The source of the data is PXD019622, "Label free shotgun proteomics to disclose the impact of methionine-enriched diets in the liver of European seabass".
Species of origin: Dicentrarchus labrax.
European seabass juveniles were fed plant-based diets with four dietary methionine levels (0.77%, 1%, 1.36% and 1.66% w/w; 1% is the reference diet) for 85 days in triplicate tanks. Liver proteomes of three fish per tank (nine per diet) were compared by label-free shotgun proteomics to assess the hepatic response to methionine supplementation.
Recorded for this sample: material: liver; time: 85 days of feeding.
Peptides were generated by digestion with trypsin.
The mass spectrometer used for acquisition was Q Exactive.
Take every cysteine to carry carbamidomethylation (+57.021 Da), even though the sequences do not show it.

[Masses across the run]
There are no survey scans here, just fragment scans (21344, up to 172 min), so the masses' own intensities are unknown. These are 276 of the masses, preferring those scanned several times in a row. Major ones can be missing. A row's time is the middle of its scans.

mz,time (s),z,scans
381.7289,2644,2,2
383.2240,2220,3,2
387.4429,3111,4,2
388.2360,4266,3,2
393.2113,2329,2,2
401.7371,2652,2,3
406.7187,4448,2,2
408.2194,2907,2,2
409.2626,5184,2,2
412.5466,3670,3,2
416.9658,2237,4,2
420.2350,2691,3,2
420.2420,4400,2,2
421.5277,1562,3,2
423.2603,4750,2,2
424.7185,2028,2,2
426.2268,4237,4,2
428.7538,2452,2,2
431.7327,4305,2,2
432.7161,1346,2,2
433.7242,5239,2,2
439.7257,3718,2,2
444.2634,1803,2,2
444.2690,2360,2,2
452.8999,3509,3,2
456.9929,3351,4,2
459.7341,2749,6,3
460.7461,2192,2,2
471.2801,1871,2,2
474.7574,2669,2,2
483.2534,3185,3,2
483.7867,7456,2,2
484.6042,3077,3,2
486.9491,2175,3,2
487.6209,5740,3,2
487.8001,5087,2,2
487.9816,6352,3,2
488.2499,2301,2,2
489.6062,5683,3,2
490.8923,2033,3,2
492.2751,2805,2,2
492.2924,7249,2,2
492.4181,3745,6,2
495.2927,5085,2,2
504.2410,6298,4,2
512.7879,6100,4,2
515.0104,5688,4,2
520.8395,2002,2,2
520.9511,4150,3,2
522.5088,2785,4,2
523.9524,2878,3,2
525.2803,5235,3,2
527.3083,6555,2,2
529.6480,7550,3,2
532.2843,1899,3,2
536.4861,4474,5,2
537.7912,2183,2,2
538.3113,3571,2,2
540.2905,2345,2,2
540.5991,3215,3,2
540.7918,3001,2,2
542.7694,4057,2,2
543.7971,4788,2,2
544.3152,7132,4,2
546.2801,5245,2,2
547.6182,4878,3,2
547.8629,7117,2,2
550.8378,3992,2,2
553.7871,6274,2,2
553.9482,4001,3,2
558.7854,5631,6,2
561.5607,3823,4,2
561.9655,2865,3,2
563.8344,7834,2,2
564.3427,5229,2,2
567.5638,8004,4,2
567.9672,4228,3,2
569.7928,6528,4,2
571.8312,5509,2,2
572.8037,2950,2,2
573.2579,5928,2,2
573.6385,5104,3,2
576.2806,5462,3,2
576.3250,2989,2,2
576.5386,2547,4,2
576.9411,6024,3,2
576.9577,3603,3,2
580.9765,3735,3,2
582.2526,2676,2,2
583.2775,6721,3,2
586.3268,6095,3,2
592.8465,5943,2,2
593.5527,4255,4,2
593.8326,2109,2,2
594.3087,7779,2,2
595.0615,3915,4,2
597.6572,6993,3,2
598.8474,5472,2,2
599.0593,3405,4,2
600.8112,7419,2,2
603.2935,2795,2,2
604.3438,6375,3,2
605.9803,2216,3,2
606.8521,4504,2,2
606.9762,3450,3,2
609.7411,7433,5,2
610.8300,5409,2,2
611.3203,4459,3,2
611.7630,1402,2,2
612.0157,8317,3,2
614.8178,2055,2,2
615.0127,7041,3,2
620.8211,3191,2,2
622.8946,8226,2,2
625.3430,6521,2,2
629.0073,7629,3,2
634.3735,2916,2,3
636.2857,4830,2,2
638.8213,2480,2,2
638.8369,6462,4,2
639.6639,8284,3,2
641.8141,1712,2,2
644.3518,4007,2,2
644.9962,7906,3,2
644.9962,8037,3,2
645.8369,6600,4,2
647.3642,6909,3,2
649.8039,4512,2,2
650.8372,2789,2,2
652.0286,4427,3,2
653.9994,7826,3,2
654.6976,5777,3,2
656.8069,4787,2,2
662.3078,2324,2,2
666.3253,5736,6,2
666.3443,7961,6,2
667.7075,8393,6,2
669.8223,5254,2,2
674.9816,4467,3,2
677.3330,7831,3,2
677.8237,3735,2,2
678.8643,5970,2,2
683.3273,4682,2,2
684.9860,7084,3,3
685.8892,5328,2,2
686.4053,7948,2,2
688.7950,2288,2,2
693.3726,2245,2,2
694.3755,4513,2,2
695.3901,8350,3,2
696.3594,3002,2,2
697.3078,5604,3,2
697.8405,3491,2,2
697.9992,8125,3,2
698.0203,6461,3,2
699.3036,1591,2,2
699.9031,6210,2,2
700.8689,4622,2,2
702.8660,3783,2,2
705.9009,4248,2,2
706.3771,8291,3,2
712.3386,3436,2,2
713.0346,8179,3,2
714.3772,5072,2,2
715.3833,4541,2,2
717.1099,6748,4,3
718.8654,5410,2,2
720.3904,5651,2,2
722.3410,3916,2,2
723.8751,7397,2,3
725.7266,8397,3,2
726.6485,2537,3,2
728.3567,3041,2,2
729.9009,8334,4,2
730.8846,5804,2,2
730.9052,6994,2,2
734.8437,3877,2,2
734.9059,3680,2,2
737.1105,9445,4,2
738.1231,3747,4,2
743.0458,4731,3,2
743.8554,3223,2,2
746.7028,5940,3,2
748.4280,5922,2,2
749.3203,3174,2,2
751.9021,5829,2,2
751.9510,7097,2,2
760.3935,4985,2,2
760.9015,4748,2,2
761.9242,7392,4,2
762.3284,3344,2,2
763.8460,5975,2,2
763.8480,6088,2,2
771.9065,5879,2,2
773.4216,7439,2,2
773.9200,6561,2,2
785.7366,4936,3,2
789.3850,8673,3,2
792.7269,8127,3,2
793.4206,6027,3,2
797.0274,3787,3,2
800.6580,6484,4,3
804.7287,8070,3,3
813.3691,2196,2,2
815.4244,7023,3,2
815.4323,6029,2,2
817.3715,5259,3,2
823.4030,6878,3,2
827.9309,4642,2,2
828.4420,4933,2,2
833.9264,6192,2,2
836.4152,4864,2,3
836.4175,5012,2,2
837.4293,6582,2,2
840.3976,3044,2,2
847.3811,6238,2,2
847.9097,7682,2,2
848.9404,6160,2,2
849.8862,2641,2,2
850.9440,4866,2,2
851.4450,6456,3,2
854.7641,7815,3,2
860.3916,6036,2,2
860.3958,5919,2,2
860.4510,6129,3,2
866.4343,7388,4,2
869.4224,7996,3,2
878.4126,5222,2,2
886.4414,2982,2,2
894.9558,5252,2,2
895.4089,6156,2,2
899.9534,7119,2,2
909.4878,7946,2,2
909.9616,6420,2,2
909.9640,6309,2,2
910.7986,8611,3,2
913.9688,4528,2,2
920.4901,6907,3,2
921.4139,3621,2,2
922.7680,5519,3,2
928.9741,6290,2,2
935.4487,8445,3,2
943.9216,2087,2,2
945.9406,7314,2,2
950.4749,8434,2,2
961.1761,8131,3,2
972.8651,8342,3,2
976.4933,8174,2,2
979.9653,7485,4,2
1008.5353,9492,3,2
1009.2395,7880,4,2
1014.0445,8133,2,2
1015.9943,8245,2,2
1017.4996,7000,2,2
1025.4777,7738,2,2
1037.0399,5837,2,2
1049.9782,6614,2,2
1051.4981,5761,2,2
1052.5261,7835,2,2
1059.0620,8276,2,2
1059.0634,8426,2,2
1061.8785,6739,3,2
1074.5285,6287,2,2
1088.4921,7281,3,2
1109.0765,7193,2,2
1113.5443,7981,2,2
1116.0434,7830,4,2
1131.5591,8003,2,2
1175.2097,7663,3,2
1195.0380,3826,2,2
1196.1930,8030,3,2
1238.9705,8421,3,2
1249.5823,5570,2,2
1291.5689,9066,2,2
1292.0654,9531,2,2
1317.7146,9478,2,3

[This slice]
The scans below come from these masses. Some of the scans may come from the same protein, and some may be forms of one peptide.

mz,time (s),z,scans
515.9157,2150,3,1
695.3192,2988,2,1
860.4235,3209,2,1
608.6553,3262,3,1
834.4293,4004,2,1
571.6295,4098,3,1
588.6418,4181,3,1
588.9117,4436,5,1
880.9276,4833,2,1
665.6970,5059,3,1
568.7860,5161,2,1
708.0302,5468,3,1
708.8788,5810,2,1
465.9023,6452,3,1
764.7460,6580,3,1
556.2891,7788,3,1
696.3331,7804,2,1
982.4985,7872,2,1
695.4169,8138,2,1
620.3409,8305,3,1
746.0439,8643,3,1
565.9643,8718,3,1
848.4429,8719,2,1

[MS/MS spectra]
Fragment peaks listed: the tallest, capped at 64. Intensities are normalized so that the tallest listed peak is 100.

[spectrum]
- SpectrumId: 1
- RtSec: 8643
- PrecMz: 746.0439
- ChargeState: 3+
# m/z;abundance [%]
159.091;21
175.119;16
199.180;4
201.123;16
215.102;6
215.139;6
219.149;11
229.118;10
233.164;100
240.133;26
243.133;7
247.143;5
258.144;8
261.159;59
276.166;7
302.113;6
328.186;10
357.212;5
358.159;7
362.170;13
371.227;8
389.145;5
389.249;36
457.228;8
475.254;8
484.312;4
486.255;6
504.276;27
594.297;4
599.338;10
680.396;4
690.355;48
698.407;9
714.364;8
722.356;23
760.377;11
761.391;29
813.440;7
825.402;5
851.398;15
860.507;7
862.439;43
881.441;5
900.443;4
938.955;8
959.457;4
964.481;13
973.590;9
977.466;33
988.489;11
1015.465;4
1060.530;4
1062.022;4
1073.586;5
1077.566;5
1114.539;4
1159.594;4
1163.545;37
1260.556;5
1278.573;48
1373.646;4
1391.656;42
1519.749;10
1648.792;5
Proposed sequence: IFVDIEKLDWDTAWDLTR [90%]
Source protein: Alpha-1,4 glucan phosphorylase (pygl, A0A8C4IMS3)
Annotation:
mz,ion
159.09,imm W
175.12,y(1)
201.12,int. DI-CO
215.10,int. VD
215.14,int. LT
219.15,int. FV-CO
229.12,int. DI
233.16,a(2)
240.13,int. EK-H2O
243.13,int. IE
247.14,int. FV
258.14,int. EK
261.16,b(2)
276.17,y(2)
302.11,int. DW
328.19,int. VDI
357.21,int. KLD
358.16,int. DIE
362.17,int. FVD
371.23,int. IEK
389.25,y(3)
457.23,int. VDIE
475.25,b(4)
484.31,int. IEKL
486.26,int. DIEK
504.28,y(4)
690.36,y(5)
760.38,y(12)^2
761.39,y(6)
862.44,y(7)
881.44,y(14)^2
938.96,y(15)^2
959.46,y(8)-H2O
977.47,y(8)
988.49,y(16)^2
1062.02,y(17)^2
1073.59,b(9)
1163.55,y(9)
1260.56,y(10)-H2O
1278.57,y(10)
1373.65,y(11)-H2O
1391.66,y(11)
1519.75,y(12)
1648.79,y(13)

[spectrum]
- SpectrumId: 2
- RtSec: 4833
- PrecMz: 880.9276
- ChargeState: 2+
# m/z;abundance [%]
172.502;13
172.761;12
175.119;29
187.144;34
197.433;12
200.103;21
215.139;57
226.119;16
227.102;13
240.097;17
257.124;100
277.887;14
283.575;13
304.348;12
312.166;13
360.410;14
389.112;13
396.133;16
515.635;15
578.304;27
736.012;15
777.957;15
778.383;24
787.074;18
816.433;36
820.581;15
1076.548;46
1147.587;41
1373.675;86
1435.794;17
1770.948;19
Proposed sequence: AQGMPEAGGALAEGFQAR [90%]
Source protein: Dynamin-type G domain-containing protein (A0A8C4FBS8)
Annotation:
mz,ion
175.12,y(1)
200.10,b(2)
227.10,int. PE
240.10,b(3)-NH3
257.12,b(3)
578.30,y(5)
778.38,y(7)
1076.55,y(11)
1147.59,y(12)
1373.68,y(14)

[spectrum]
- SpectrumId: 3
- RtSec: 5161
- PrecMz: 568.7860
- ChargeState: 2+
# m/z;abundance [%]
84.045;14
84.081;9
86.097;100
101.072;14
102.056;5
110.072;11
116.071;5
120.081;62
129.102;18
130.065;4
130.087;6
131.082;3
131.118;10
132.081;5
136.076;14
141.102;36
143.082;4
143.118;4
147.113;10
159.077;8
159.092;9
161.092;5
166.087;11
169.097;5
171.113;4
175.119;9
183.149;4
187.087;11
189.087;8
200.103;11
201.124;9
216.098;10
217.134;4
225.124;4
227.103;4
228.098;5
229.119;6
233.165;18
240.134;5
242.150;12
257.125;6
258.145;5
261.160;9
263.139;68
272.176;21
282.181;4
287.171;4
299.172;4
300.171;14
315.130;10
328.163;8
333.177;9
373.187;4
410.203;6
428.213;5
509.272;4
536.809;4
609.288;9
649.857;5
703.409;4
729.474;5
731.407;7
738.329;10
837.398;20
Proposed sequence: LWVEFEGEK [99%]
Source protein: E3 ubiquitin-protein ligase (nedd4a, A0A8C4F3Q4)
Annotation:
mz,ion
84.05,imm E-H2O
84.08,imm K-NH3
86.10,imm L/I
102.06,imm E
120.08,imm F
129.10,y(1)-H2O
130.09,y(1)-NH3
147.11,y(1)
159.09,imm W
258.15,y(2)-H2O
272.18,a(2)
300.17,b(2)
333.18,y(3)
609.29,y(5)
738.33,y(6)
837.40,y(7)

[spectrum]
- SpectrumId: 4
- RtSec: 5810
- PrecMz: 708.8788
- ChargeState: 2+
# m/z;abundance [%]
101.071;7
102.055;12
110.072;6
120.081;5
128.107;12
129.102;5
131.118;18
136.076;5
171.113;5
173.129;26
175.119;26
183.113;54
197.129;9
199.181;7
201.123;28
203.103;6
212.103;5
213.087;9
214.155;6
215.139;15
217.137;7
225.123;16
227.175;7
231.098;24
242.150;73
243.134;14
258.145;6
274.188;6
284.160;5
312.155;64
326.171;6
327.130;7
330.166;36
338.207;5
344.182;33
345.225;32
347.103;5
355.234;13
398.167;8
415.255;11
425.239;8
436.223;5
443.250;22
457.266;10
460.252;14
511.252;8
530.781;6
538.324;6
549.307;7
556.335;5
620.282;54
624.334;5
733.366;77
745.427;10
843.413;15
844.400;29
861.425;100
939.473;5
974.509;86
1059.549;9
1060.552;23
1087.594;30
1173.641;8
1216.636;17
Proposed sequence: VTELLQLCDAVR [99%]
Source protein: Cysteine--tRNA ligase, cytoplasmic (cars1, A0A8C4EUS7)
Annotation:
mz,ion
101.07,imm Q
102.06,imm E
171.11,int. AV
173.13,a(2)
175.12,y(1)
183.11,b(2)-H2O
199.18,int. LL-CO
201.12,b(2)
203.10,int. TE-CO
213.09,int. TE-H2O
215.14,int. EL-CO
225.12,int. EL-H2O
227.18,int. LL
231.10,int. TE
243.13,int. EL
274.19,y(2)
312.16,b(3)-H2O
326.17,int. TEL-H2O
330.17,b(3)
344.18,int. TEL
345.23,y(3)
347.10,int. CDA
415.26,a(4)
425.24,b(4)-H2O
443.25,b(4)
457.27,int. TELL
460.25,y(4)
538.32,b(5)-H2O
556.34,b(5)
620.28,y(5)
733.37,y(6)
843.41,y(7)-H2O
844.40,y(7)-NH3
861.43,y(7)
974.51,y(8)
1087.59,y(9)
1216.64,y(10)
Looks chimeric with: IQLPNDAIIMGTK, charge 2, m/z 707.39; its peaks: b(2) 242.15, b(3) 355.23, y(4) 436.22, y(5) 549.31, y(10) 1059.55

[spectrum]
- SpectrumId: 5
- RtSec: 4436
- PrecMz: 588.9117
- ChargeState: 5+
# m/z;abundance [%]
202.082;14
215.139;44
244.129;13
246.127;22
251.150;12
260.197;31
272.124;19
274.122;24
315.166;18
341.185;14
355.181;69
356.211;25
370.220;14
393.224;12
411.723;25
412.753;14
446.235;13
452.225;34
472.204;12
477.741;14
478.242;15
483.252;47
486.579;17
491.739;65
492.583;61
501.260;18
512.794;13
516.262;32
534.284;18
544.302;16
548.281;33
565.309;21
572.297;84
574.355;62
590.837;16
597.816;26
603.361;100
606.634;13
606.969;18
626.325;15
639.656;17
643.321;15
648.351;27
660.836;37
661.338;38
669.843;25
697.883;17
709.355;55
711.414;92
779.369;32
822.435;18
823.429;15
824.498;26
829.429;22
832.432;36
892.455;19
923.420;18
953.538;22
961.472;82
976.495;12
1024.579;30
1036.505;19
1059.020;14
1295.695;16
Proposed sequence: RVNMAHLCIVGSHAVN(deam)GVAEIHSNIIK [98%]
Source protein: Alpha-1,4 glucan phosphorylase (pygl, A0A8C4IMS3)
Annotation:
mz,ion
202.08,int. SN
244.13,int. VGS
246.13,int. LC-CO
251.15,int. HL
260.20,y(2)
272.12,int. VN(deam)G
274.12,int. LC
315.17,int. SNI
355.18,b(6)^2
356.21,y(6)^2
370.22,b(3)
411.72,b(7)^2
412.75,y(7)^2
452.23,int. IHSN
483.25,b(4)-H2O
491.74,b(8)^2
492.58,b(13)^3
501.26,b(4)
512.79,y(9)^2
516.26,b(14)^3
544.30,a(5)
548.28,b(9)^2
572.30,b(5)
574.36,y(5)
590.84,y(11)^2
597.82,b(10)^2
606.63,b(17)^3
606.97,b(17)^3 iso1
626.33,b(11)^2
639.66,b(18)^3
648.35,y(12)^2
660.84,b(12)-H2O^2
661.34,b(12)-H2O^2 iso1
669.84,b(12)^2
697.88,y(13)^2
709.36,b(6)
711.41,y(6)
822.44,b(7)
823.43,b(15)^2
824.50,y(7)
953.54,y(8)
1024.58,y(9)
1059.02,b(20)^2
1295.70,y(12)

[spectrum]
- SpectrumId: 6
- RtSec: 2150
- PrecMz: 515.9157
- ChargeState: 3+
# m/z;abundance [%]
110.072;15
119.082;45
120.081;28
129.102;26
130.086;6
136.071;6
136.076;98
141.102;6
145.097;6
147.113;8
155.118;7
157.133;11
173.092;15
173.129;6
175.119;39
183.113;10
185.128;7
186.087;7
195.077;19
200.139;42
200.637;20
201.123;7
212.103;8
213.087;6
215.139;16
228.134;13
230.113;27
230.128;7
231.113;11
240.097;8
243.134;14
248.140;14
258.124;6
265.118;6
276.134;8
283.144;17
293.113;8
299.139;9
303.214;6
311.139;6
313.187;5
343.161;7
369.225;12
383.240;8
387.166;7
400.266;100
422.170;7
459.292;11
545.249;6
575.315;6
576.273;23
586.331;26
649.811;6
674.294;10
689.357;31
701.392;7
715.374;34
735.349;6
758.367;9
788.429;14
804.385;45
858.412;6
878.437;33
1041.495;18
Proposed sequence: TQQFYYEADPKR [99%]
Source protein: Alpha-1,4 glucan phosphorylase (pygl, A0A8C4IMS3)
Annotation:
mz,ion
120.08,imm F
136.08,imm Y
175.12,y(1)
200.64,y(3)^2
212.10,b(2)-H2O
213.09,b(2)-NH3
230.11,b(2)
248.14,int. QF-CO
265.12,int. YE-CO
276.13,int. QF
283.14,int. FY-CO
293.11,int. YE
303.21,y(2)
311.14,int. FY
383.24,y(3)-NH3
400.27,y(3)
586.33,y(5)
649.81,y(10)-H2O^2
715.37,y(6)
878.44,y(7)
1041.50,y(8)

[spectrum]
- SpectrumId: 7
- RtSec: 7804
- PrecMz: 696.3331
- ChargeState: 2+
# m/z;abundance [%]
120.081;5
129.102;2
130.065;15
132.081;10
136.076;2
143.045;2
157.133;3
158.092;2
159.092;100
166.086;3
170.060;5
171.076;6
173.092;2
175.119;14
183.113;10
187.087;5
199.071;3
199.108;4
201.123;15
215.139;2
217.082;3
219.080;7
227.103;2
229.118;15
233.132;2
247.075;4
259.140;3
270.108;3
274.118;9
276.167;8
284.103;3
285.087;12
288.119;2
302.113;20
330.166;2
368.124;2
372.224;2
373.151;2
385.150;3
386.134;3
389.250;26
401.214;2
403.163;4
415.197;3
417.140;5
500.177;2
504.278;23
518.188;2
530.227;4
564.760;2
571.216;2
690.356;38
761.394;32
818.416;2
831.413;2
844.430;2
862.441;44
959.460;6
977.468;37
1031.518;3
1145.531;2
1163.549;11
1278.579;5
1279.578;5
Relative to scan 1, this peptide measures about 844.46 Da lighter. The peaks in common include that scan's y(3), y(4), y(5), y(6), y(7), y(8), y(9) and y(10).
Proposed sequence: LDWDTAWDLTR [99%]
Source protein: Alpha-1,4 glucan phosphorylase (pygl, A0A8C4IMS3)
Annotation:
mz,ion
158.09,y(1)-NH3
159.09,imm W
173.09,int. TA
175.12,y(1)
199.07,int. DT-H2O
201.12,a(2)
215.14,int. LT
217.08,int. DT
229.12,b(2)
259.14,y(2)-NH3
270.11,int. DTA-H2O
274.12,int. DW-CO
276.17,y(2)
288.12,int. DTA
302.11,int. DW
330.17,int. DLT
372.22,y(3)-NH3
373.15,int. AWD
385.15,int. WDT-H2O
389.25,y(3)
403.16,int. WDT
415.20,b(3)
417.14,int. DWD
504.28,y(4)
518.19,int. DWDT
530.23,b(4)
690.36,y(5)
761.39,y(6)
844.43,y(7)-H2O
862.44,y(7)
959.46,y(8)-H2O
977.47,y(8)
1145.53,y(9)-H2O
1163.55,y(9)
1278.58,y(10)
1279.58,y(10) iso1

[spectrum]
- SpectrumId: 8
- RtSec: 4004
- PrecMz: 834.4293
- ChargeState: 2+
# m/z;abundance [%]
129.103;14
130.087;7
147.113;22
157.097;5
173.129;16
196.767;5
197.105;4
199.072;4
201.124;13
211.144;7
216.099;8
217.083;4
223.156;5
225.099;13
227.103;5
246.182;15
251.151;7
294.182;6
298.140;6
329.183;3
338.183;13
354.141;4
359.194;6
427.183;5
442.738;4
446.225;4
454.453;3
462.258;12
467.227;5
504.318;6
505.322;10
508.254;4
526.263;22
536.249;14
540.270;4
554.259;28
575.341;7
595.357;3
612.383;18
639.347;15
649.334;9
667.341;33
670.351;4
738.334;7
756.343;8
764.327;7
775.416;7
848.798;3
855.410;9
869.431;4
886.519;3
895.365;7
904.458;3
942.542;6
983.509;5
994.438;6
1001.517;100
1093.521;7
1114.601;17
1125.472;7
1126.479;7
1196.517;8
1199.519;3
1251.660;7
Proposed sequence: SLESHLPEAELSEVK [99%]
Source protein: Beta-ureidopropionase (upb1, A0A8C4EA78)
Annotation:
mz,ion
129.10,y(1)-H2O
130.09,y(1)-NH3
147.11,y(1)
173.13,a(2)
197.11,int. SH-CO
199.07,int. ES-H2O
201.12,b(2)
211.14,int. LP
217.08,int. ES
223.16,int. HL-CO
225.10,int. SH
227.10,int. PE
246.18,y(2)
251.15,int. HL
298.14,int. PEA
338.18,int. SHL
354.14,int. ESH
427.18,int. PEAE
462.26,y(4)
467.23,int. LESH
526.26,a(5)
536.25,b(5)-H2O
540.27,int. PEAEL
554.26,b(5)
575.34,y(5)
639.35,a(6)
649.33,b(6)-H2O
667.34,b(6)
775.42,y(7)
904.46,y(8)
983.51,y(9)-H2O
1001.52,y(9)
1093.52,b(10)
1114.60,y(10)
1251.66,y(11)
Looks chimeric with: GVVSQAMVMCASSPDK, charge 2, m/z 833.88; its peaks: b(2) 157.10, y(3) 359.19, y(4) 446.23, y(7) 764.33, y(8) 895.37, y(9) 994.44, y(10) 1125.47, y(11) 1196.52

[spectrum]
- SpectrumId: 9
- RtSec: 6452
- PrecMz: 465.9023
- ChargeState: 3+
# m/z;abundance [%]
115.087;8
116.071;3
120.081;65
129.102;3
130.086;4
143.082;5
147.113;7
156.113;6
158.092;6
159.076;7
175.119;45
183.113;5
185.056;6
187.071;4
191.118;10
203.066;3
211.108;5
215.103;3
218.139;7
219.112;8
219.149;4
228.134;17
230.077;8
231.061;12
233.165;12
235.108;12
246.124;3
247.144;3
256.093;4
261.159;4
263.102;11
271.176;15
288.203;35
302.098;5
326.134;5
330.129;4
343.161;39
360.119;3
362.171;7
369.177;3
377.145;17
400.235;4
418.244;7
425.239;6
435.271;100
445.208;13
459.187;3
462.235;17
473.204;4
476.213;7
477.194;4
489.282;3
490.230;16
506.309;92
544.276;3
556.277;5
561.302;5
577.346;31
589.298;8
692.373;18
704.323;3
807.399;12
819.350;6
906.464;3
Proposed sequence: LNDFVDDAAFIR [99%]
Source protein: Alpha-1,4 glucan phosphorylase (pygl, A0A8C4IMS3)
Annotation:
mz,ion
115.09,int. AA-CO
120.08,imm F
143.08,int. AA
158.09,y(1)-NH3
159.08,int. DA-CO
175.12,y(1)
187.07,int. DA
191.12,int. AF-CO
203.07,int. DD-CO
211.11,b(2)-NH3
215.10,int. VD
218.14,y(3)^2
219.11,int. AF
219.15,int. FV-CO
228.13,b(2)
230.08,int. ND
231.06,int. DD
233.17,int. FI-CO
235.11,int. DF-CO
247.14,int. FV
261.16,int. FI
263.10,int. DF
271.18,y(2)-NH3
288.20,y(2)
302.10,int. DDA
326.13,b(3)-NH3
330.13,int. VDD
343.16,b(3)
362.17,int. DFV
377.15,int. NDF
418.24,y(3)-NH3
435.27,y(3)
462.24,a(4)
473.20,b(4)-NH3
476.21,int. NDFV
489.28,y(4)-NH3
490.23,b(4)
506.31,y(4)
561.30,a(5)
577.35,y(5)
589.30,b(5)
692.37,y(6)
704.32,b(6)
807.40,y(7)
819.35,b(7)
906.46,y(8)

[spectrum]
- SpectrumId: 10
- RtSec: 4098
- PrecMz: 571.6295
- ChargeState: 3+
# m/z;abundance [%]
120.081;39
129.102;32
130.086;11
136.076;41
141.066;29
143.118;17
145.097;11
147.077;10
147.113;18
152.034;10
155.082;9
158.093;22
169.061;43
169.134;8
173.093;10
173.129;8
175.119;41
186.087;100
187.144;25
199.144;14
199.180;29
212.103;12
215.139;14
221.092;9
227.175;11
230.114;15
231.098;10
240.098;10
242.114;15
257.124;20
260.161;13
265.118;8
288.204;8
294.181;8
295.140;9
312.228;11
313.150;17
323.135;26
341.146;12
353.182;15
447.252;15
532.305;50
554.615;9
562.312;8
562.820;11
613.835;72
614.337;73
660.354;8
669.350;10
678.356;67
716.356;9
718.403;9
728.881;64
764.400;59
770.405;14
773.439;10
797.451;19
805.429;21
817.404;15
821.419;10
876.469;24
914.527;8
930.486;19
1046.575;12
Proposed sequence: no reliable match

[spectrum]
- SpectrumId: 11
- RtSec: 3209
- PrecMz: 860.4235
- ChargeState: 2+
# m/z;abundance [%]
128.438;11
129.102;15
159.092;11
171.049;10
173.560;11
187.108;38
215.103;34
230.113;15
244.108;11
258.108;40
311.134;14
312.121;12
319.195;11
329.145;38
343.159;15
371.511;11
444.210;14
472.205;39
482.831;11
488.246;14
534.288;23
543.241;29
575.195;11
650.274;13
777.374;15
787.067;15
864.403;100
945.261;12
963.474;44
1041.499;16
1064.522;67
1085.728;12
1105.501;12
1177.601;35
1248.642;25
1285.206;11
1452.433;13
Proposed sequence: DVQEALTVSNESQTAK [99%]
Source protein: F-actin-capping protein subunit alpha (CAPZA1, E6ZF12)
Annotation:
mz,ion
129.10,y(1)-H2O
187.11,a(2)
215.10,b(2)
230.11,int. QT
258.11,int. QE
311.13,int. QEA-H2O
319.20,y(3)
329.15,int. QEA
343.16,b(3)
444.21,a(4)
472.21,b(4)
534.29,y(5)
543.24,b(5)
777.37,y(7)
864.40,y(8)
963.47,y(9)
1064.52,y(10)
1177.60,y(11)
1248.64,y(12)

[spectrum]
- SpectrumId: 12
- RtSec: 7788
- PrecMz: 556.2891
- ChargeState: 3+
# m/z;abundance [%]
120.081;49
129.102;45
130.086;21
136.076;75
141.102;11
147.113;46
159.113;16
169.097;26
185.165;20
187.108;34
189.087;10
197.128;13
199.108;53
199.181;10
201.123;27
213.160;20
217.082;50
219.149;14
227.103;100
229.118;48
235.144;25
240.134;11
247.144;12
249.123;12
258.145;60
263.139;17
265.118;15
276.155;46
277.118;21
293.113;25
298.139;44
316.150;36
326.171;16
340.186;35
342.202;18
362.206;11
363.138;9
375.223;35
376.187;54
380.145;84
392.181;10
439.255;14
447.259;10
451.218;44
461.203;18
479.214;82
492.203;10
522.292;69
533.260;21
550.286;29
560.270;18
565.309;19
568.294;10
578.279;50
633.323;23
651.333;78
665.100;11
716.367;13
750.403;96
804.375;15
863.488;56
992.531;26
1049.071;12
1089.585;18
Proposed sequence: VSEYVPEIVEFVEK [99%]
Source protein: Cysteine--tRNA ligase, cytoplasmic (cars1, A0A8C4EUS7)
Annotation:
mz,ion
120.08,imm F
129.10,y(1)-H2O
130.09,y(1)-NH3
136.08,imm Y
147.11,y(1)
159.11,a(2)
169.10,b(2)-H2O
185.17,int. IV-CO
187.11,b(2)
189.09,int. SE-CO
197.13,int. VP
199.11,int. PE-CO
201.12,int. VE-CO
213.16,int. IV
217.08,int. SE
219.15,int. FV-CO
227.10,int. PE
229.12,int. VE
235.14,int. YV-CO
247.14,int. FV
249.12,int. EF-CO
258.15,y(2)-H2O
263.14,int. YV
265.12,int. EY-CO
276.16,y(2)
277.12,int. EF
293.11,int. EY
298.14,b(3)-H2O
316.15,b(3)
326.17,y(5)^2
340.19,int. PEI
342.20,int. EIV
375.22,y(3)
376.19,int. VEF
380.15,int. SEY
392.18,int. EYV
439.26,int. VPEI
451.22,a(4)
461.20,b(4)-H2O
479.21,b(4)
522.29,y(4)
550.29,precursor-H2O^3
560.27,b(5)-H2O
568.29,int. PEIVE
578.28,b(5)
633.32,y(5)-H2O
651.33,y(5)
750.40,y(6)
804.38,b(7)
863.49,y(7)
992.53,y(8)
1089.59,y(9)

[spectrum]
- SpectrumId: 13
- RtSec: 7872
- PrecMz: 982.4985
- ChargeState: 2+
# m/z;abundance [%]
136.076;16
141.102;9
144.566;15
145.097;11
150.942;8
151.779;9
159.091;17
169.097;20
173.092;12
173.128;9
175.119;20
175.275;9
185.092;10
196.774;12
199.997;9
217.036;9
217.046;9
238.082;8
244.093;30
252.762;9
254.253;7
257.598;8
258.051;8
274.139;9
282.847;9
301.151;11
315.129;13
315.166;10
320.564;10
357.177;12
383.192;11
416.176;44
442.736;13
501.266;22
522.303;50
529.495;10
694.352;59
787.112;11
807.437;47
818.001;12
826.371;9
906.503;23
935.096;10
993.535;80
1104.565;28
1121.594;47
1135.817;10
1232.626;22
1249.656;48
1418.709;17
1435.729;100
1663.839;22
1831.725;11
Proposed sequence: TAQDIWQQSVIGDYLAR [99%]
Source protein: Upstream binding transcription factor (ubtf, A0A8P4KEN4)
Annotation:
mz,ion
136.08,imm Y
145.10,a(2)
159.09,imm W
173.09,b(2)
175.12,y(1)
244.09,int. QD
301.15,b(3)
315.13,int. AQD
315.17,int. QSV
357.18,int. QDI
416.18,b(4)
522.30,y(4)
694.35,y(6)
807.44,y(7)
826.37,b(7)-NH3
906.50,y(8)
993.54,y(9)
1104.57,y(10)-NH3
1121.59,y(10)
1232.63,y(11)-NH3
1249.66,y(11)
1418.71,y(12)-NH3
1435.73,y(12)
1663.84,y(14)

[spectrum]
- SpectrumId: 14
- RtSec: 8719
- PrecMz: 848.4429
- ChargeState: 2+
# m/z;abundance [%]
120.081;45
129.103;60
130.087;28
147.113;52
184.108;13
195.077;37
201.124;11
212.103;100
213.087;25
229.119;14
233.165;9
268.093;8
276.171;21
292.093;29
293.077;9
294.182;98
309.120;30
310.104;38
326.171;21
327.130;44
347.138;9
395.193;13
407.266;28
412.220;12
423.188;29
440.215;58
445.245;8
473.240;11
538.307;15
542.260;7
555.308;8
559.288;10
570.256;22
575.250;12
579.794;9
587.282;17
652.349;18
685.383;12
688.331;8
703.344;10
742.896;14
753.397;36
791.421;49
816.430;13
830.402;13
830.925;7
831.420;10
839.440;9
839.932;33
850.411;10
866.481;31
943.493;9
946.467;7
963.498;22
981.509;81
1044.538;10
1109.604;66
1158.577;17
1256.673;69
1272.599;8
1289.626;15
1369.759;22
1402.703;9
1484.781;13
Proposed sequence: NPDLFKDITNMLFK [99%]
Source protein: Alpha-1,4 glucan phosphorylase (pygl, A0A8C4IMS3)
Annotation:
mz,ion
120.08,imm F
129.10,y(1)-H2O
130.09,y(1)-NH3
147.11,y(1)
184.11,a(2)
195.08,b(2)-NH3
201.12,int. DL-CO
212.10,b(2)
213.09,int. PD
229.12,int. DL
276.17,y(2)-H2O
294.18,y(2)
309.12,b(3)-H2O
310.10,b(3)-NH3
326.17,int. PDL
327.13,b(3)
347.14,int. TNM
407.27,y(3)
412.22,a(4)
423.19,b(4)-NH3
440.22,b(4)
473.24,int. PDLF
538.31,y(4)
555.31,y(9)^2
559.29,a(5)
570.26,b(5)-NH3
579.79,b(10)^2
587.28,b(5)
652.35,y(5)
685.38,y(11)^2
742.90,y(12)^2
753.40,y(6)
791.42,y(13)^2
830.40,b(7)
839.44,precursor-H2O^2
839.93,precursor-NH3^2
866.48,y(7)
943.49,b(8)
963.50,y(8)-H2O
981.51,y(8)
1044.54,b(9)
1109.60,y(9)
1158.58,b(10)
1256.67,y(10)
1272.60,b(11)-NH3
1289.63,b(11)
1369.76,y(11)
1402.70,b(12)
1484.78,y(12)

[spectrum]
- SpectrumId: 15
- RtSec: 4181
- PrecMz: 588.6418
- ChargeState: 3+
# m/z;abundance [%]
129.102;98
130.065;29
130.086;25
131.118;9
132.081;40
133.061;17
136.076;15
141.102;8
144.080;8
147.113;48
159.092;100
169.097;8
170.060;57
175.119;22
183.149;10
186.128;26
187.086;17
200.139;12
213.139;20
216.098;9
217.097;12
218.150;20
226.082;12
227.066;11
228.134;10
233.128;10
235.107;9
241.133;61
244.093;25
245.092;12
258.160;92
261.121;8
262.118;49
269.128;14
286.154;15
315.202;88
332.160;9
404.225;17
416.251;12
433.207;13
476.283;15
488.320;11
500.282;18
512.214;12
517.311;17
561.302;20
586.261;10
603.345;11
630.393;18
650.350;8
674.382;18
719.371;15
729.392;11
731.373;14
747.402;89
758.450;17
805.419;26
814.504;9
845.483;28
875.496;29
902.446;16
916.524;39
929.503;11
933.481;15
Proposed sequence: WVQDFNVKPYATPAK [99%]
Source protein: Glutamine amidotransferase-like class 1 domain-containing protein 1 (A0A8C4EUP1)
Annotation:
mz,ion
129.10,y(1)-H2O
130.09,y(1)-NH3
136.08,imm Y
147.11,y(1)
159.09,imm W
200.14,y(2)-H2O
218.15,y(2)
258.16,a(2)
286.15,b(2)
315.20,y(3)
332.16,int. PYA
416.25,y(4)
433.21,int. PYAT
512.21,b(4)-NH3
650.35,y(6)
729.39,y(7)-H2O
731.37,y(13)-NH3^2
747.40,y(7)
875.50,y(8)
Looks chimeric with: FNASQLITQR, charge 2, m/z 589.32; its peaks: y(1) 175.12, b(2) 262.12, y(3) 404.23, y(4) 517.31, y(5) 630.39, y(6) 758.45, y(7) 845.48, y(8) 916.52

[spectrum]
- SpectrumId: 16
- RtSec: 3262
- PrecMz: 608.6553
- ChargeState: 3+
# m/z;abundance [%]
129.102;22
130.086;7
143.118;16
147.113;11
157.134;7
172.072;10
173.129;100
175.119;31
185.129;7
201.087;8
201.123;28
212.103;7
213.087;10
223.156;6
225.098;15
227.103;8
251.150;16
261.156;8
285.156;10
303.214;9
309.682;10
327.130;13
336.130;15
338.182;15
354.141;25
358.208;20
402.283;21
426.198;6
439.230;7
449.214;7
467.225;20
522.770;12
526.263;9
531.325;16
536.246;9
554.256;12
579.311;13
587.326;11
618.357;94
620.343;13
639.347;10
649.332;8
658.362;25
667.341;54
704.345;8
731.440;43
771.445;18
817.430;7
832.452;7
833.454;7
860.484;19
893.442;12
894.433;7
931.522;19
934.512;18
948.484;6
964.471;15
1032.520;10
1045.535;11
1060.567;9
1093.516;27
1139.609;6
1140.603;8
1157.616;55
Compared with scan 8, this peptide measures about 156.10 Da heavier. The peaks in common include scan 8's b(2), b(5), b(6) and b(10). Shifted by that mass: scan 8's y(1) to 303.21 (y(2) here), y(2) to 402.28 (y(3) here), y(4) to 618.36 (y(5) here), y(5) to 731.44 (y(6) here), y(7) to 931.52 (y(8) here).
Proposed sequence: SLESHLPEAELSEVKR [95%]
Source protein: Beta-ureidopropionase (upb1, A0A8C4EA78)
Annotation:
mz,ion
173.13,a(2)
175.12,y(1)
201.09,int. EA
201.12,b(2)
223.16,int. HL-CO
225.10,int. SH
227.10,int. PE
251.15,int. HL
303.21,y(2)
309.68,y(5)^2
336.13,int. ESH-H2O
338.18,int. SHL
354.14,int. ESH
402.28,y(3)
467.23,int. LESH
526.26,a(5)
531.33,y(4)
536.25,b(5)-H2O
554.26,b(5)
579.31,y(10)^2
618.36,y(5)
639.35,a(6)
649.33,b(6)-H2O
667.34,b(6)
731.44,y(6)
860.48,y(7)
893.44,b(8)
931.52,y(8)
964.47,b(9)
1060.57,y(9)
1093.52,b(10)
1139.61,y(10)-H2O
1140.60,y(10)-H2O iso1
1157.62,y(10)

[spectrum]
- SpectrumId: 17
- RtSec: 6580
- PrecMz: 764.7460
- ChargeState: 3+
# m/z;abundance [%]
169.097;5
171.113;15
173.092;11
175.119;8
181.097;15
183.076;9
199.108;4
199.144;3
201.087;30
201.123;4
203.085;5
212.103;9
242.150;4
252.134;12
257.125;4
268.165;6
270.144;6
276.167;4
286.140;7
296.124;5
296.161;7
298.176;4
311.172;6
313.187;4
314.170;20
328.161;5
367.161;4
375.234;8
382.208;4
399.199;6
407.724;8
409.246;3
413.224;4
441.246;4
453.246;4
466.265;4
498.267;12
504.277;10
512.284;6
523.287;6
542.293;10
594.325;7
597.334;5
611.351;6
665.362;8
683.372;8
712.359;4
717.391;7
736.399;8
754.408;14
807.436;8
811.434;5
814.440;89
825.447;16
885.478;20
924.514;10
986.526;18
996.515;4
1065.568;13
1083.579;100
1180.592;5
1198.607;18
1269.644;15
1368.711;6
Proposed sequence: EALLGGAAAAVVADPTAPNVEVTR [99%]
Source protein: Rho GDP-dissociation inhibitor 1 (arhgdia, A0A8C4IQL6)
Annotation:
mz,ion
169.10,int. AP
171.11,int. LG
173.09,a(2)
175.12,y(1)
181.10,int. PT-H2O
183.08,b(2)-H2O
199.11,int. PT
199.14,int. VV
201.09,b(2)
201.12,int. VT
212.10,int. PN
242.15,int. AAV
252.13,int. PTA-H2O
257.13,int. GGAA
270.14,int. PTA
276.17,y(2)
286.14,int. VAD
296.16,b(3)-H2O
311.17,int. PNV
313.19,int. AAAV
314.17,b(3)
375.23,y(3)
382.21,int. APNV
407.72,y(7)^2
409.25,b(4)-H2O
466.27,b(5)-H2O
504.28,y(4)
523.29,b(6)-H2O
542.29,y(10)^2
594.33,b(7)-H2O
665.36,b(8)-H2O
683.37,b(8)
717.39,y(6)
736.40,b(9)-H2O
754.41,b(9)
807.44,b(10)-H2O
814.44,y(7)
825.45,b(10)
885.48,y(8)
924.51,b(11)
986.53,y(9)
1065.57,y(10)-H2O
1083.58,y(10)
1180.59,y(11)-H2O
1198.61,y(11)
1269.64,y(12)
1368.71,y(13)

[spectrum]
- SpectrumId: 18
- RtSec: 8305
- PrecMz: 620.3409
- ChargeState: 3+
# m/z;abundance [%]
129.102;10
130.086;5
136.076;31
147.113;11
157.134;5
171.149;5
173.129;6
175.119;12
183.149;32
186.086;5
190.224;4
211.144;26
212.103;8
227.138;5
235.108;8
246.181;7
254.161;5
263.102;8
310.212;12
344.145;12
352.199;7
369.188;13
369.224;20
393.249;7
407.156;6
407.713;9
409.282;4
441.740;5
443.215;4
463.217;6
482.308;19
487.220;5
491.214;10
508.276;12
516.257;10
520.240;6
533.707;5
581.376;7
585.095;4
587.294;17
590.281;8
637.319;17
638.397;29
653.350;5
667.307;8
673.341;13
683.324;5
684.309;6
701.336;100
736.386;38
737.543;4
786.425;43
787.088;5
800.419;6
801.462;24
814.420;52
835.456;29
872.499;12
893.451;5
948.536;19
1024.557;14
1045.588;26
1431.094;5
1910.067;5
Proposed sequence: RPDFANLPLVVEDFVK [99%]
Source protein: Glutamine amidotransferase-like class 1 domain-containing protein 1 (A0A8C4EUP1)
Annotation:
mz,ion
129.10,y(1)-H2O
130.09,y(1)-NH3
147.11,y(1)
183.15,int. LP-CO
186.09,int. AN
211.14,int. LP
235.11,int. DF-CO
246.18,y(2)
254.16,b(2)
263.10,int. DF
310.21,int. PLV
344.15,int. VED
369.19,b(3)
393.25,y(3)
407.71,b(7)^2
409.28,int. PLVV
443.22,int. VVED
491.21,int. VEDF
508.28,y(4)
516.26,b(4)
587.29,b(5)
637.32,y(5)
653.35,int. PLVVED
673.34,a(6)
683.32,b(6)-H2O
684.31,b(6)-NH3
701.34,b(6)
736.39,y(6)
786.43,a(7)
814.42,b(7)
835.46,y(7)
948.54,y(8)
1024.56,b(9)
1045.59,y(9)

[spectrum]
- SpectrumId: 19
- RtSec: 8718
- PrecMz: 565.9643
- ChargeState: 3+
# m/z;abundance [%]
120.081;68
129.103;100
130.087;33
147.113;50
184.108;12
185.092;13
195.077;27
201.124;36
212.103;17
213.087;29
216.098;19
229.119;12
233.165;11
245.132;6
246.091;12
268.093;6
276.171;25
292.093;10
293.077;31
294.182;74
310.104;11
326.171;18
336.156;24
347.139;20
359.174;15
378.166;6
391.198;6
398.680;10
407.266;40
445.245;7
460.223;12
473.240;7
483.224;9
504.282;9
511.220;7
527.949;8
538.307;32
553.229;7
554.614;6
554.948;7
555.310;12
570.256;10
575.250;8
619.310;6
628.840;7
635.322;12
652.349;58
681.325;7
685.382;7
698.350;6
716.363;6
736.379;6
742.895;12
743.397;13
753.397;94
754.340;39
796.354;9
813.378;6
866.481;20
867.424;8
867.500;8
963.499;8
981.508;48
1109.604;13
Same neutral mass as scan 14, in a different charge state and at about the same time. Recurring here: scan 14's y(5), y(6), y(7), y(8), y(9), y(9)^2, y(11)^2 and y(12)^2.
Proposed sequence: NPDLFKDITNMLFK [99%]
Source protein: Alpha-1,4 glucan phosphorylase (pygl, A0A8C4IMS3)
Annotation:
mz,ion
120.08,imm F
129.10,y(1)-H2O
130.09,y(1)-NH3
147.11,y(1)
184.11,a(2)
185.09,int. PD-CO
195.08,b(2)-NH3
201.12,int. DL-CO
212.10,b(2)
213.09,int. PD
216.10,int. TN
229.12,int. DL
245.13,int. ML
246.09,int. NM
276.17,y(2)-H2O
294.18,y(2)
310.10,b(3)-NH3
326.17,int. PDL
347.14,int. TNM
359.17,int. NML
391.20,int. FKD
407.27,y(3)
460.22,int. ITNM
473.24,int. PDLF
504.28,int. DLFK
527.95,y(13)^3
538.31,y(4)
555.31,y(9)^2
570.26,b(5)-NH3
628.84,y(10)^2
635.32,y(5)-NH3
652.35,y(5)
685.38,y(11)^2
698.35,b(6)-NH3
716.36,int. PDLFKD
742.90,y(12)^2
743.40,y(12)^2 iso1
753.40,y(6)
813.38,b(7)-NH3
866.48,y(7)
963.50,y(8)-H2O
981.51,y(8)
1109.60,y(9)

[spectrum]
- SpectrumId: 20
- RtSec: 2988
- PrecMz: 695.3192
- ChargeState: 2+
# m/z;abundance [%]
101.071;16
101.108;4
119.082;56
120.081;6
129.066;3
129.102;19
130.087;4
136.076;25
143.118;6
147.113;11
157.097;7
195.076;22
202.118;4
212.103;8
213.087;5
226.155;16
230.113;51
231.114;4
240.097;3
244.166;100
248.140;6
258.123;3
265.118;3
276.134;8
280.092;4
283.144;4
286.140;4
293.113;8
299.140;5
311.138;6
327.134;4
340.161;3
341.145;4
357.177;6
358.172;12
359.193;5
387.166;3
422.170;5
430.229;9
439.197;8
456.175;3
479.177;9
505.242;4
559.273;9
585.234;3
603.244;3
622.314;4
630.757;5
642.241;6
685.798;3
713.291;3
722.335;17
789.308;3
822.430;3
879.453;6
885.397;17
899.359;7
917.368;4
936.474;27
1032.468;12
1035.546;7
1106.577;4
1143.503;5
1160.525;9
Against scan 6, this peptide measures about 156.10 Da lighter. Recurring here: scan 6's b(2). Shifted by that mass: scan 6's y(2) to 147.11 (y(1) here), y(3) to 244.17 (y(2) here), y(5) to 430.23 (y(4) here), y(6) to 559.27 (y(5) here), y(7) to 722.34 (y(6) here).
Proposed sequence: TQQFYYEADPK [99%]
Source protein: Alpha-1,4 glucan phosphorylase (pygl, A0A8C4IMS3)
Annotation:
mz,ion
101.07,imm Q
101.11,imm K
120.08,imm F
129.10,y(1)-H2O
130.09,y(1)-NH3
136.08,imm Y
147.11,y(1)
202.12,a(2)
212.10,b(2)-H2O
213.09,b(2)-NH3
226.16,y(2)-H2O
230.11,b(2)
244.17,y(2)
248.14,int. QF-CO
265.12,int. YE-CO
276.13,int. QF
283.14,int. FY-CO
293.11,int. YE
299.14,int. YY-CO
311.14,int. FY
327.13,int. YY
340.16,b(3)-H2O
341.15,b(3)-NH3
358.17,b(3)
359.19,y(3)
430.23,y(4)
439.20,int. QFY
456.18,int. YYE
479.18,int. YEAD
505.24,b(4)
559.27,y(5)
603.24,int. FYYE
722.34,y(6)
885.40,y(7)
1032.47,y(8)
1143.50,y(9)-NH3
1160.53,y(9)

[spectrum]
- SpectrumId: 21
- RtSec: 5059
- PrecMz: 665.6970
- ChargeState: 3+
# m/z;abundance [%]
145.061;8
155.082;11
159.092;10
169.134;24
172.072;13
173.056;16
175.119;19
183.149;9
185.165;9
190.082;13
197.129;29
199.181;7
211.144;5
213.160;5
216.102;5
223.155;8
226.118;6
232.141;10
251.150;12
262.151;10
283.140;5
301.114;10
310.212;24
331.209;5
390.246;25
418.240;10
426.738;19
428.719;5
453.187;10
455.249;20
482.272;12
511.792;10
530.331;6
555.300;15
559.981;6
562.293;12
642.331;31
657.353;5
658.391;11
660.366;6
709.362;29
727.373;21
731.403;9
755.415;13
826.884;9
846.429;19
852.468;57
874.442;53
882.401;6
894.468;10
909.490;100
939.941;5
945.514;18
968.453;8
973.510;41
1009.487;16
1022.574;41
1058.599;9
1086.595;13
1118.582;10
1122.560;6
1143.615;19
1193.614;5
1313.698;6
Proposed sequence: RPLDGTSFVLGPLSHSGVR [99%]
Source protein: Uncharacterized protein (LOC127362983, A0A8C4DQW5)
Annotation:
mz,ion
145.06,int. SG
155.08,int. GP
173.06,int. DG
175.12,y(1)
183.15,int. PL-CO
185.17,int. VL-CO
211.14,int. PL
213.16,int. VL
331.21,y(3)
418.24,y(4)
426.74,y(8)^2
428.72,b(8)-H2O^2
455.25,y(9)^2
482.27,b(4)
511.79,y(10)^2
555.30,y(5)
642.33,y(6)
709.36,b(7)-H2O
727.37,b(7)
755.42,y(7)
852.47,y(8)
874.44,b(8)
909.49,y(9)
945.51,a(9)
973.51,b(9)
1022.57,y(10)
1058.60,a(10)
1086.60,b(10)
1143.62,b(11)

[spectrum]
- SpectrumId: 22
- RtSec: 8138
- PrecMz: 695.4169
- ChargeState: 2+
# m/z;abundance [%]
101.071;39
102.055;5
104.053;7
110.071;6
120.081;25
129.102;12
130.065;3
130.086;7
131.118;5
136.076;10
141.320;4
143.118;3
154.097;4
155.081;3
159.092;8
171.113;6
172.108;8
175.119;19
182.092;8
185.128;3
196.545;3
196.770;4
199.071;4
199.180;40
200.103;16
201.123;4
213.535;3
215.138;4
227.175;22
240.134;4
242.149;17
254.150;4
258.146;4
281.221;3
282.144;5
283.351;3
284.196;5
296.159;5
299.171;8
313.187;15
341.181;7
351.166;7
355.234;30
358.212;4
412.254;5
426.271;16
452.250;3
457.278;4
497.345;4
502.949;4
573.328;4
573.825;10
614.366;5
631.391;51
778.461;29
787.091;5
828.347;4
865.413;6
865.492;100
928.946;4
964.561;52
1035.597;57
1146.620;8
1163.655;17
Proposed sequence: ILQAVSFPFLVR [99%]
Source protein: cAMP-dependent protein kinase catalytic subunit alpha (prkacaa, A0A8C4DW79)
Annotation:
mz,ion
101.07,imm Q
120.08,imm F
143.12,int. AV-CO
171.11,int. AV
172.11,int. QA-CO
175.12,y(1)
199.18,a(2)
200.10,int. QA
227.18,b(2)
240.13,int. AVS-H2O
242.15,int. LQ
258.15,int. AVS
299.17,int. QAV
313.19,int. LQA
355.23,b(3)
358.21,int. PFL
412.25,int. LQAV
426.27,b(4)
457.28,int. PFLV
573.33,y(10)-H2O^2
614.37,y(5)-NH3
631.39,y(5)
778.46,y(6)
865.49,y(7)
964.56,y(8)
1035.60,y(9)
1146.62,y(10)-NH3
1163.66,y(10)

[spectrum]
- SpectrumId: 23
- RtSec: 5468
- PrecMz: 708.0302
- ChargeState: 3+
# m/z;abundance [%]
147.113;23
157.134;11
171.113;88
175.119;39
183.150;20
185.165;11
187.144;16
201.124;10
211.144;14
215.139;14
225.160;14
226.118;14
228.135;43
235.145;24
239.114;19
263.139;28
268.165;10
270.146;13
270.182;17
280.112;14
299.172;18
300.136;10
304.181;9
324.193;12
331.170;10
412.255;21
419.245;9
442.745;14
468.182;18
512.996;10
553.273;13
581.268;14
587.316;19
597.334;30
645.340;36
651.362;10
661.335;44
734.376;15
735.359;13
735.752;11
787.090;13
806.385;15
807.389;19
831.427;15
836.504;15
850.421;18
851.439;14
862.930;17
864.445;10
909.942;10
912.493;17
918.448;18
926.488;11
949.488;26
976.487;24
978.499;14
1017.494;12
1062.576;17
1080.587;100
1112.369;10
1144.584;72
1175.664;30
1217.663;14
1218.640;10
Proposed sequence: VAVQLNDTHPAM(ox)AIPELMR [80%]; or VAVQLNDTHPAMAIPELM(ox)R [20%]
Source protein: Alpha-1,4 glucan phosphorylase (pygl, A0A8C4IMS3)
Annotation (best match):
mz,ion
171.11,b(2)
175.12,y(1)
270.18,b(3)
299.17,int. AVQ
412.26,int. AVQL
419.25,y(3)
468.18,int. NDTH
645.34,y(5)
806.39,y(14)^2
862.93,y(15)^2
912.49,y(8)-CH4SO
918.45,y(16)-NH3^2
976.49,y(8)
978.50,b(9)
1080.59,y(10)-CH4SO
1144.58,y(10)

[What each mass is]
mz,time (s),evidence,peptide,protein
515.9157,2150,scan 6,TQQFYYEADPKR,pygl
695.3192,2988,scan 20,TQQFYYEADPK,pygl
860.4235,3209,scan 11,DVQEALTVSNESQTAK,CAPZA1
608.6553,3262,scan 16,SLESHLPEAELSEVKR,upb1
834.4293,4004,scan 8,SLESHLPEAELSEVK,upb1
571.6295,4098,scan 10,no label,-
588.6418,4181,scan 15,WVQDFNVKPYATPAK,Glutamine amidotransferase-like class 1 domain-containing protein 1 (A0A8C4EUP1)
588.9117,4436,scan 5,RVNMAHLCIVGSHAVN(deam)GVAEIHSNIIK,pygl
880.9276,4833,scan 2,AQGMPEAGGALAEGFQAR,Dynamin-type G domain-containing protein (A0A8C4FBS8)
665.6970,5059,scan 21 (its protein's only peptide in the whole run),RPLDGTSFVLGPLSHSGVR,Uncharacterized protein (A0A8C4DQW5) (rests on one peptide)
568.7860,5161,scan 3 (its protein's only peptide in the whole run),LWVEFEGEK,nedd4a (rests on one peptide)
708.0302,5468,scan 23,VAVQLNDTHPAM(ox)AIPELMR (site uncertain),pygl
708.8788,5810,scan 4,VTELLQLCDAVR,cars1
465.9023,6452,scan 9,LNDFVDDAAFIR,pygl
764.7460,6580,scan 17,EALLGGAAAAVVADPTAPNVEVTR,arhgdia
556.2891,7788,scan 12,VSEYVPEIVEFVEK,cars1
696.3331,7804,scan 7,LDWDTAWDLTR,pygl
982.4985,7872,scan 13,TAQDIWQQSVIGDYLAR,ubtf
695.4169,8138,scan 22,ILQAVSFPFLVR,prkacaa
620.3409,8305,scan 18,RPDFANLPLVVEDFVK,Glutamine amidotransferase-like class 1 domain-containing protein 1 (A0A8C4EUP1)
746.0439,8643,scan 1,IFVDIEKLDWDTAWDLTR,pygl
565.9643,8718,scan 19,NPDLFKDITNMLFK,pygl
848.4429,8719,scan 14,NPDLFKDITNMLFK,pygl

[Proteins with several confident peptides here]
- Scans 1, 5, 6, 7, 9, 14, 19, 20 and 23: 8 peptides of Alpha-1,4 glucan phosphorylase (pygl, A0A8C4IMS3). These scans cover residues 110-121, 371-407, 476-502, 559-570 and 792-805 of its 892 residues.
- Scans 4 and 12: 2 peptides of Cysteine--tRNA ligase, cytoplasmic (cars1, A0A8C4EUS7). These scans cover residues 330-343 and 694-705 of its 833 residues.
- Scans 8 and 16: 2 peptides of Beta-ureidopropionase (upb1, A0A8C4EA78). These scans cover residues 12-27 of its 383 residues.
- Scans 15 and 18: 2 peptides of Glutamine amidotransferase-like class 1 domain-containing protein 1 (A0A8C4EUP1). These scans cover residues 54-68 and 149-164 of its 206 residues.